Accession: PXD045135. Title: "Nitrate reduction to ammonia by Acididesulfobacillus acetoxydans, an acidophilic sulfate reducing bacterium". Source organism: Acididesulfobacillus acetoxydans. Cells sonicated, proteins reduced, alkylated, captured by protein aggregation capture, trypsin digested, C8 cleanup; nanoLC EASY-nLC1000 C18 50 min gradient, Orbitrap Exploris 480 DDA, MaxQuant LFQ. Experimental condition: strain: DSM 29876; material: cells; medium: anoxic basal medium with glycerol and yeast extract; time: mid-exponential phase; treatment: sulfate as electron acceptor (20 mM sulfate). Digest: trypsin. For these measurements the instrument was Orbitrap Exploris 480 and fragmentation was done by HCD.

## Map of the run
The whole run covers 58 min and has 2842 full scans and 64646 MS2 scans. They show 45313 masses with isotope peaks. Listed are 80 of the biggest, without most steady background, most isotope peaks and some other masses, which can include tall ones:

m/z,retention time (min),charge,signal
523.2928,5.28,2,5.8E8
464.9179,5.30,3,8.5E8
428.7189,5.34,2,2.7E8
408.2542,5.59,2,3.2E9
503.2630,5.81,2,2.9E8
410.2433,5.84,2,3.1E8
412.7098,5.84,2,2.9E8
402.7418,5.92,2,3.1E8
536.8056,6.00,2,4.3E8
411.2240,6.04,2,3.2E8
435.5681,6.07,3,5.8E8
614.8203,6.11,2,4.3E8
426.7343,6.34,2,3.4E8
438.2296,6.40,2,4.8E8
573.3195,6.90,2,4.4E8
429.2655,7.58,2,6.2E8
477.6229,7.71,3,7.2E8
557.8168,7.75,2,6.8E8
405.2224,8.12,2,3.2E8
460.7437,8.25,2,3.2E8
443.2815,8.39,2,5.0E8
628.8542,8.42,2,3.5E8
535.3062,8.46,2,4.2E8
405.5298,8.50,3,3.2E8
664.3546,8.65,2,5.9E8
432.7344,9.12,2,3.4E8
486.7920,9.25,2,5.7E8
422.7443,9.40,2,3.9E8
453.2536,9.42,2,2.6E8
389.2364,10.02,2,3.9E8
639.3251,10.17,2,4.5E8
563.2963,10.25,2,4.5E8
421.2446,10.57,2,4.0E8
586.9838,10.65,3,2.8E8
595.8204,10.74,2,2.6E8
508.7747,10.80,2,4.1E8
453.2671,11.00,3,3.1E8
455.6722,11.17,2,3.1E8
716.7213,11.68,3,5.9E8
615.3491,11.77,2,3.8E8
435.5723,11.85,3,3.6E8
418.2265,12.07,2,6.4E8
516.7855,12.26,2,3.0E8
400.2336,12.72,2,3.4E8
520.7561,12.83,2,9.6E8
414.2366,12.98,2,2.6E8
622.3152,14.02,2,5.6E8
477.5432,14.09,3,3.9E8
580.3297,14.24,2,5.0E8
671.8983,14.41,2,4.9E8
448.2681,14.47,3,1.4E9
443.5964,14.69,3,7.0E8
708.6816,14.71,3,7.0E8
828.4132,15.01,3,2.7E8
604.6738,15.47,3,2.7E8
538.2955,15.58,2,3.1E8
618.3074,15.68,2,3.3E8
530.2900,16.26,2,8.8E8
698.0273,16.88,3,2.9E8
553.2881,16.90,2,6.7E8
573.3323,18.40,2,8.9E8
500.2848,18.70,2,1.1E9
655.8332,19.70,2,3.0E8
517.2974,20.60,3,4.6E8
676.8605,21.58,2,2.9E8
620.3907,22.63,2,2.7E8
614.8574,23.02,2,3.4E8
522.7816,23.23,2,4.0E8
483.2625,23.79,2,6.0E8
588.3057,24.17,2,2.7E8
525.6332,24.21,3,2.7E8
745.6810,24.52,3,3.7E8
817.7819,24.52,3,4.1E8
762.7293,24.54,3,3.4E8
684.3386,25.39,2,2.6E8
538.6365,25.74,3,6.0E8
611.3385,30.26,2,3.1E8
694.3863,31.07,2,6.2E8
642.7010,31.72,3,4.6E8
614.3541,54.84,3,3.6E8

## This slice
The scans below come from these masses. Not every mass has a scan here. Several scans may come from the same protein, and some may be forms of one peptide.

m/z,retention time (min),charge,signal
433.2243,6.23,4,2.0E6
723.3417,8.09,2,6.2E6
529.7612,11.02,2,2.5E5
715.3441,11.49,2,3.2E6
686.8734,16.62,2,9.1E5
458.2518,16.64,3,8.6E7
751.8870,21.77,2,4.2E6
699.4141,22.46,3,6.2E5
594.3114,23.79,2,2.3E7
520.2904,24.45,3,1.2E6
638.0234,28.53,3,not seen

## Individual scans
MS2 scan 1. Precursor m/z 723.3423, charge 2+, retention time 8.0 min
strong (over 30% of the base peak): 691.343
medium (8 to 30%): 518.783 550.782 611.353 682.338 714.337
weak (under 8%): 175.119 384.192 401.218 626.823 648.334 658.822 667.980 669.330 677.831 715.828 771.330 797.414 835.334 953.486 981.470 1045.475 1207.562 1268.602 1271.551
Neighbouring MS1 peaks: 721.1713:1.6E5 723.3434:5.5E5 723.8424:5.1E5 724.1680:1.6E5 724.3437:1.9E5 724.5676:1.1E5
Proposed peptide: ETDM[+15.9949]RGEPLPER
Confidence: very strong
What each peak is:
m/z 175.12: y1
m/z 401.22: y3
m/z 611.35: y5
m/z 797.41: y7
m/z 550.78: y9^2+
m/z 658.82: y11^2+
m/z 835.33: b7
m/z 1045.48: b9
m/z 1271.55: b11
m/z 384.19: y3-17
m/z 518.78: y9-64^2+
m/z 626.82: y11-64^2+
m/z 771.33: b7-64
m/z 981.47: b9-64
m/z 1207.56: b11-64
m/z 691.34: precursor-64^2+
m/z 714.34: precursor-18^2+

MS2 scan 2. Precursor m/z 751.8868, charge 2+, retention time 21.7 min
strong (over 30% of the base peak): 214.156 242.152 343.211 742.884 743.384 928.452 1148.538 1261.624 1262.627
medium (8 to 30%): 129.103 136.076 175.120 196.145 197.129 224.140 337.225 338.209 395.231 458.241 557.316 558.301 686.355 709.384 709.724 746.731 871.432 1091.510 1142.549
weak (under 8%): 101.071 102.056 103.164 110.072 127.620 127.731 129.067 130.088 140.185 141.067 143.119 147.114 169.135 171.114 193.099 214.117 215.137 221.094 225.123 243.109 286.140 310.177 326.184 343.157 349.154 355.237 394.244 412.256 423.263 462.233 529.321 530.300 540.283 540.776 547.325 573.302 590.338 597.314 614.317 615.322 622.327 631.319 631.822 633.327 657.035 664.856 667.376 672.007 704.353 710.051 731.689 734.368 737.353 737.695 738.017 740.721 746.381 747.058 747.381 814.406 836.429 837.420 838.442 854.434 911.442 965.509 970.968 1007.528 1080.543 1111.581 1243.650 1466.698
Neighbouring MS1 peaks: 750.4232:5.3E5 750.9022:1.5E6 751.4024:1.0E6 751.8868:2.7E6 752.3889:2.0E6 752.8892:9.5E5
Proposed peptide: QILGYGGQEVDPAR
Confidence: very strong
What each peak is:
m/z 175.12: y1
m/z 343.21: y3
m/z 458.24: y4
m/z 686.36: y6
m/z 814.41: y7
m/z 871.43: y8
m/z 928.45: y9
m/z 1091.51: y10
m/z 1148.54: y11
m/z 1261.62: y12
m/z 631.32: y12^2+
m/z 242.15: b2
m/z 355.24: b3
m/z 412.26: b4
m/z 326.18: y3-17
m/z 540.28: y5-17
m/z 224.14: b2-18
m/z 225.12: b2-17
m/z 337.23: b3-18
m/z 338.21: b3-17
m/z 394.24: b4-18
m/z 395.23: b4-17
m/z 557.32: b5-18
m/z 558.30: b5-17
m/z 615.32: b6-17
m/z 1142.55: b11-18
m/z 101.07: a1
m/z 214.16: a2
m/z 742.88: precursor-18^2+
m/z 743.38: precursor-17^2+
m/z 143.12: int(LG-28)
m/z 171.11: int(LG)
m/z 193.10: int(GY-28)
m/z 221.09: int(GY)
m/z 243.11: int(GGQ)
m/z 102.06: immonium E
m/z 136.08: immonium Y
m/z 1262.63: y12 isotope

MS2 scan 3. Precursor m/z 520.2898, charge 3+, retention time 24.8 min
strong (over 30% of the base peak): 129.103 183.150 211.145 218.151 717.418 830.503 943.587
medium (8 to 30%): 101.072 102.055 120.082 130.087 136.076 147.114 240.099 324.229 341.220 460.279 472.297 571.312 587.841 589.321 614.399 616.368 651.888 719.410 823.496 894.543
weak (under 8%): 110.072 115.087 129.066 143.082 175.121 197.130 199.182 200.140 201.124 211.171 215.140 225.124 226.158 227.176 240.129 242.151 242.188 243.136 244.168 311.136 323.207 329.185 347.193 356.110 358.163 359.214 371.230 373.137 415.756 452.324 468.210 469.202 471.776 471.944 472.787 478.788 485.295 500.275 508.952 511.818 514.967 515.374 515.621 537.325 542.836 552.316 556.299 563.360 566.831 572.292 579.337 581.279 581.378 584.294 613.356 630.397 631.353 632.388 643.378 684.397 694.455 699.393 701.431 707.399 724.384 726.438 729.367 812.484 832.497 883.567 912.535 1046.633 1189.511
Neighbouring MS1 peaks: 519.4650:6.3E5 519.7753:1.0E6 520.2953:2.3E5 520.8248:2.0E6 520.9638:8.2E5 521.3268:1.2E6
Proposed peptide: QDELLQISYKPPK
Confidence: strong
What each peak is:
m/z 147.11: y1
m/z 244.17: y2
m/z 341.22: y3
m/z 632.39: y5
m/z 719.41: y6
m/z 832.50: y7
m/z 537.33: y9^2+
m/z 373.14: b3
m/z 129.10: y1-18
m/z 130.09: y1-17
m/z 226.16: y2-18
m/z 323.21: y3-18
m/z 471.78: y8-18^2+
m/z 356.11: b3-17
m/z 468.21: b4-18
m/z 101.07: a1
m/z 102.06: immonium E
m/z 136.08: immonium Y

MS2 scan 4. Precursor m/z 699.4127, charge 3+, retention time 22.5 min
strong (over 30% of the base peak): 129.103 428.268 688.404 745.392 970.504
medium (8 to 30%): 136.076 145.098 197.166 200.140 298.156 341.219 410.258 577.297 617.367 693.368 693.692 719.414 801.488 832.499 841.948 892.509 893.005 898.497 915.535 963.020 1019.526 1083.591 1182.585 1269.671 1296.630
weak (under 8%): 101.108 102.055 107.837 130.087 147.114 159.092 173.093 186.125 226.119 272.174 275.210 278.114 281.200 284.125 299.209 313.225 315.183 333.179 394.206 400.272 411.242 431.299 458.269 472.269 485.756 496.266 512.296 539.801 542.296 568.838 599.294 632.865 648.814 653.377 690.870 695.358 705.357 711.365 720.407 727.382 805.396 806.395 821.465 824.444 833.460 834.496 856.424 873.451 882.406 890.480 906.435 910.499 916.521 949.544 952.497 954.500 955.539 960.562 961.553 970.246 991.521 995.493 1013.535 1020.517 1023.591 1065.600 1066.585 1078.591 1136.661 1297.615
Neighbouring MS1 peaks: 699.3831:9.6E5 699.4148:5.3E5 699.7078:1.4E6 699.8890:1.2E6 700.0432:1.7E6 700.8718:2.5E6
Compared with scan 3, the neutral mass is about 537.37 Da heavier. The peaks in common include that scan's y1, y3, y6 and y7. Moved by the same mass: scan 3's b3 to 910.50 (b8 here).
Proposed peptide: AKLPKQDELLQISYKPPK
Confidence: very strong
What each peak is:
m/z 147.11: y1
m/z 341.22: y3
m/z 719.41: y6
m/z 832.50: y7
m/z 960.56: y8
m/z 892.51: y15^2+
m/z 200.14: b2
m/z 313.23: b3
m/z 910.50: b8
m/z 1023.59: b9
m/z 512.30: b9^2+
m/z 1136.66: b10
m/z 568.84: b10^2+
m/z 632.87: b11^2+
m/z 129.10: y1-18
m/z 130.09: y1-17
m/z 472.27: y8-17^2+
m/z 101.11: immonium K
m/z 102.06: immonium E
m/z 136.08: immonium Y
m/z 893.01: y15^2+ isotope
Further peaks fit a co-eluting peptide: KWLPQPAPFGEK [z=2] - b2 315.18, y3 333.18, b3 428.27, y5 577.30, b5 653.38, y7 745.39, y8 873.45, y9 970.50, b9 1065.60, y10 1083.59, y11 1269.67

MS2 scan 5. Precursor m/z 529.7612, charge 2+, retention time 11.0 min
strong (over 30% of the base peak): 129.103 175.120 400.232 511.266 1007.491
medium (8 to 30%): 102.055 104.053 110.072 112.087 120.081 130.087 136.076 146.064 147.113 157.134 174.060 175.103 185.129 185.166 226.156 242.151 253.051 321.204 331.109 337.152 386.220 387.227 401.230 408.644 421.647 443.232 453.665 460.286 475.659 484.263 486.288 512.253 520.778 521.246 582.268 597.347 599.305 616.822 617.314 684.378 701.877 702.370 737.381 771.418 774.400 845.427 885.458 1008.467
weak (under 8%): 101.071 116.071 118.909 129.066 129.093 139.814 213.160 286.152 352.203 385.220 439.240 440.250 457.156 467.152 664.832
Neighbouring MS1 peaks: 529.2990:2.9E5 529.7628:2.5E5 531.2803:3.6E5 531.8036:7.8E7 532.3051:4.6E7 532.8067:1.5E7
Proposed peptide: [+42.0106]-MNSSHTALR
Confidence: very strong
What each peak is:
m/z 175.12: y1
m/z 460.29: y4
m/z 597.35: y5
m/z 684.38: y6
m/z 771.42: y7
m/z 885.46: y8
m/z 443.23: y8^2+
m/z 174.06: b1
m/z 146.06: a1
m/z 521.25: precursor-17^2+
m/z 104.05: immonium M
m/z 110.07: immonium H
m/z 112.09: immonium R-17

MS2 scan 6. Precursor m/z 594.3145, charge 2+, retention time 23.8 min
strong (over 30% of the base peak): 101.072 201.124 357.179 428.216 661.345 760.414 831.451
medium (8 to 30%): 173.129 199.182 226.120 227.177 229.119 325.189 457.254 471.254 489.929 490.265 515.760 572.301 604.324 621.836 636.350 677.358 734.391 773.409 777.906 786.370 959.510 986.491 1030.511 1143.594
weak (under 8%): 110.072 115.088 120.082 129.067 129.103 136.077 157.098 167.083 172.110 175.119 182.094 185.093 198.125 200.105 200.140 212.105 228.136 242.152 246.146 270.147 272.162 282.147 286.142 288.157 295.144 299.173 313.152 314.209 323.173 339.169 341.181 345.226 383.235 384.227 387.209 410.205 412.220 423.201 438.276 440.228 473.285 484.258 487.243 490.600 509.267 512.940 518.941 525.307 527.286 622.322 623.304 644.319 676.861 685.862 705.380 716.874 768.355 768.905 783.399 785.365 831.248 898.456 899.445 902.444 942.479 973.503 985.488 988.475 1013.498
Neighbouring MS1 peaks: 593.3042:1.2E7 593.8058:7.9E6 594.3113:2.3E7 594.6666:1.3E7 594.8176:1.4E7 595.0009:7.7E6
Proposed peptide: DLQAVGFPNAR
Confidence: very strong
What each peak is:
m/z 175.12: y1
m/z 457.25: y4
m/z 604.32: y5
m/z 661.35: y6
m/z 760.41: y7
m/z 831.45: y8
m/z 959.51: y9
m/z 229.12: b2
m/z 357.18: b3
m/z 428.22: b4
m/z 527.29: b5
m/z 942.48: b9
m/z 440.23: y4-17
m/z 644.32: y6-17
m/z 339.17: b3-18
m/z 410.21: b4-18
m/z 201.12: a2
m/z 129.10: int(VG-28)
m/z 157.10: int(VG)
m/z 172.11: int(QA-28)
m/z 200.11: int(QA)
m/z 212.11: int(PN)
m/z 228.14: int(AVG)
m/z 242.15: int(LQ)
m/z 299.17: int(QAV)
m/z 101.07: immonium Q
m/z 120.08: immonium F
Further peaks fit a co-eluting peptide: ILSPQVLGAEHYQVAR [z=3] - b2 227.18, b3 314.21, y3 345.23, y4 473.29, y5 636.35, y6 773.41, y9 1030.51, y10 1143.59

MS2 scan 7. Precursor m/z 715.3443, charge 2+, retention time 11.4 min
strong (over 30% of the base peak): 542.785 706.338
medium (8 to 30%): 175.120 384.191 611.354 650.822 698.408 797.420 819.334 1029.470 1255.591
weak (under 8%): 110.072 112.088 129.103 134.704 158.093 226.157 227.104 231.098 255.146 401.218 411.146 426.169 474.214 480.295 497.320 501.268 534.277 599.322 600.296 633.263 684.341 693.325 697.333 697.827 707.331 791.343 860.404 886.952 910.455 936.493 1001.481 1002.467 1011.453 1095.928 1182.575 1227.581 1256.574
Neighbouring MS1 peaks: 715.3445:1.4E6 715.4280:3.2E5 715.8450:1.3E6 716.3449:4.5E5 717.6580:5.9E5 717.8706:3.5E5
Against scan 1, the neutral mass is about 16.00 Da lighter. Recurring here: scan 1's y1, y3, y5 and y7. Moved by the same mass, divided by the ion's charge: that scan's b7 to 819.33, b9 to 1029.47, y9^2+ to 542.79, y11^2+ to 650.82.
Proposed peptide: ETDMRGEPLPER
Confidence: very strong
What each peak is:
m/z 175.12: y1
m/z 401.22: y3
m/z 611.35: y5
m/z 797.42: y7
m/z 542.79: y9^2+
m/z 600.30: y10^2+
m/z 650.82: y11^2+
m/z 231.10: b2
m/z 633.26: b5
m/z 819.33: b7
m/z 1029.47: b9
m/z 158.09: y1-17
m/z 384.19: y3-17
m/z 936.49: y8-17
m/z 534.28: y9-17^2+
m/z 1011.45: b9-18
m/z 791.34: a7
m/z 1001.48: a9
m/z 706.34: precursor-18^2+
m/z 227.10: int(EP)
m/z 474.21: int(MRGE)
m/z 112.09: immonium R-17

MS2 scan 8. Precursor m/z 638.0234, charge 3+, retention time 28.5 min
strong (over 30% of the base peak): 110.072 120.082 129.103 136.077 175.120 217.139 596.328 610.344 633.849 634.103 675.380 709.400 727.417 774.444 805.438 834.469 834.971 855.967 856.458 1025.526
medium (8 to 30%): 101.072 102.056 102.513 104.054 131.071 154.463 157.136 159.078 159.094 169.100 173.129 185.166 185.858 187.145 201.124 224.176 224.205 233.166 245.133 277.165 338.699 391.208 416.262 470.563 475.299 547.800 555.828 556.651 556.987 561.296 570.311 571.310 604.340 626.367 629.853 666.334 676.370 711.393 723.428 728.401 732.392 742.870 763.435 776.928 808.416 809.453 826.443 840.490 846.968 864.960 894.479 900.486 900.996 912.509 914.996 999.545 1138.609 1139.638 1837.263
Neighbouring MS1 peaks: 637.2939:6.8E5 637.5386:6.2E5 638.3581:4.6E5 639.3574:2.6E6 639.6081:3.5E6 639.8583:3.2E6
Proposed peptide: MLPMRDIPALVAETKAR
Confidence: strong
What each peak is:
m/z 175.12: y1
m/z 475.30: y4
m/z 604.34: y5
m/z 675.38: y6
m/z 774.44: y7
m/z 834.47: y15^2+
m/z 556.65: y15^3+
m/z 245.13: b2
m/z 1025.53: b9
m/z 1138.61: b10
m/z 633.85: y12-17^2+
m/z 776.93: y14-18^2+
m/z 561.30: b10-17^2+
m/z 610.34: b11-18^2+
m/z 217.14: a2
m/z 102.06: immonium E
m/z 104.05: immonium M
m/z 556.99: y15^3+ isotope
m/z 834.97: y15^2+ isotope

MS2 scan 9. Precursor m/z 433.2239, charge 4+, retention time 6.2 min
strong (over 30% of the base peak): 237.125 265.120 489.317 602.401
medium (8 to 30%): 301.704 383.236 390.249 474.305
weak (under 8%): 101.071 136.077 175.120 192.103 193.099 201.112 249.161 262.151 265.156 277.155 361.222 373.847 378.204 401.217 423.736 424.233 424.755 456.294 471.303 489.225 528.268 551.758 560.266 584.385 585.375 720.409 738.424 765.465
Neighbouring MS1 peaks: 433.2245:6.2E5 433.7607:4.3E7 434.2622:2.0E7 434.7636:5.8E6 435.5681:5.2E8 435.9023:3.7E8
Proposed peptide: KRETDM[+15.9949]RGEPLPER
Confidence: weak
What each peak is:
m/z 175.12: y1
m/z 401.22: y3
m/z 201.11: y3^2+
m/z 560.27: b9^2+
m/z 373.85: b9^3+
m/z 551.76: b9-17^2+
Further peaks fit a co-eluting peptide: TYIVSRK [z=2] - b2 265.12, b3 378.20, y3 390.25, y4 489.32, y5 602.40, b6 720.41, y6 765.47

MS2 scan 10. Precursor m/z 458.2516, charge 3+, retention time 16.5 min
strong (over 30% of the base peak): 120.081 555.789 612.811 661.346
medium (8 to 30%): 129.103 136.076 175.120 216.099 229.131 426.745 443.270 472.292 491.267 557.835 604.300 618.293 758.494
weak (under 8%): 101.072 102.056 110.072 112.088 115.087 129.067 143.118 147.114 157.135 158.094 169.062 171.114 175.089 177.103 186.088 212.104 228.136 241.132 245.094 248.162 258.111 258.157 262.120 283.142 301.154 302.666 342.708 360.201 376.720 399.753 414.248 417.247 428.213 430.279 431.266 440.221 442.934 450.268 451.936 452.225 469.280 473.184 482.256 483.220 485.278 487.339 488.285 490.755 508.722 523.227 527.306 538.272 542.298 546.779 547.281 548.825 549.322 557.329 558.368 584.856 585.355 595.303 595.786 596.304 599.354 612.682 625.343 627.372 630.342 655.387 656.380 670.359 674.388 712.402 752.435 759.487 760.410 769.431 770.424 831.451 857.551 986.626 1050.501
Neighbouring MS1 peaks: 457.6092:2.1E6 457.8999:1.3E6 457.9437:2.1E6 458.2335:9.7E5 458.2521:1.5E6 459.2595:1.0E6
Relative to scan 6, the neutral mass is about 185.12 Da heavier. The peaks in common include that scan's y1, y6, y7 and y8. Moved by the same mass: that scan's b3 to 542.30 (b5 here), b5 to 712.40 (b7 here).
Proposed peptide: GKDLQAVGFPNAR
Confidence: very strong
What each peak is:
m/z 175.12: y1
m/z 360.20: y3
m/z 229.13: y4^2+
m/z 302.67: y5^2+
m/z 661.35: y6
m/z 760.41: y7
m/z 831.45: y8
m/z 301.15: b3
m/z 542.30: b5
m/z 712.40: b7
m/z 769.43: b8
m/z 158.09: y1-17
m/z 283.14: b3-18
m/z 596.30: b6-17
m/z 555.79: b11-17^2+
m/z 228.14: int(AVG)
m/z 428.21: int(DLQA)
m/z 485.28: int(KDLQ)
m/z 101.07: immonium Q
m/z 112.09: immonium R-17
m/z 120.08: immonium F

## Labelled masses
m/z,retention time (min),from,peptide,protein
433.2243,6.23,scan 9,KRETDM[+15.9949]RGEPLPER (uncertain),"4Fe-4S ferredoxin, iron-sulphur binding, conserved site (A0A8S0WLJ0), if the peptide is right"
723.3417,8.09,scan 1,ETDM[+15.9949]RGEPLPER,"4Fe-4S ferredoxin, iron-sulphur binding, conserved site (A0A8S0WLJ0)"
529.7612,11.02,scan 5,[+42.0106]-MNSSHTALR,Glycoside hydrolase 18 (A0A8S0X4R0)
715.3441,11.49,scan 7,ETDMRGEPLPER,"4Fe-4S ferredoxin, iron-sulphur binding, conserved site (A0A8S0WLJ0)"
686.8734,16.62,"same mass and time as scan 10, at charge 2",GKDLQAVGFPNAR,"4Fe-4S ferredoxin, iron-sulphur binding, conserved site (A0A8S0WLJ0)"
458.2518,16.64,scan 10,GKDLQAVGFPNAR,"4Fe-4S ferredoxin, iron-sulphur binding, conserved site (A0A8S0WLJ0)"
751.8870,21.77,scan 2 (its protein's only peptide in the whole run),QILGYGGQEVDPAR,L-lactate permease (A0A8S0W7P4) (rests on one peptide)
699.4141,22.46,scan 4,AKLPKQDELLQISYKPPK,"4Fe-4S ferredoxin, iron-sulphur binding, conserved site (A0A8S0WLJ0)"
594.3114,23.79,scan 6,DLQAVGFPNAR,"4Fe-4S ferredoxin, iron-sulphur binding, conserved site (A0A8S0WLJ0)"
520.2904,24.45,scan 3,QDELLQISYKPPK,"4Fe-4S ferredoxin, iron-sulphur binding, conserved site (A0A8S0WLJ0)"
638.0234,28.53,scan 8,MLPMRDIPALVAETKAR,Glycoside hydrolase 18 (A0A8S0X4R0)

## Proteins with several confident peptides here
- Scans 1, 3, 4, 6, 7 and 10: 5 peptides of 4Fe-4S ferredoxin, iron-sulphur binding, conserved site (DEACI_0673, A0A8S0WLJ0). These scans cover residues 2-19, 40-52 and 521-532 of its 536 residues. Scan 9 may belong here too.
- Scans 5 and 8: 2 peptides of Glycoside hydrolase 18 (DEACI_1337, A0A8S0X4R0). These scans cover residues 1-9 and 240-256 of its 324 residues.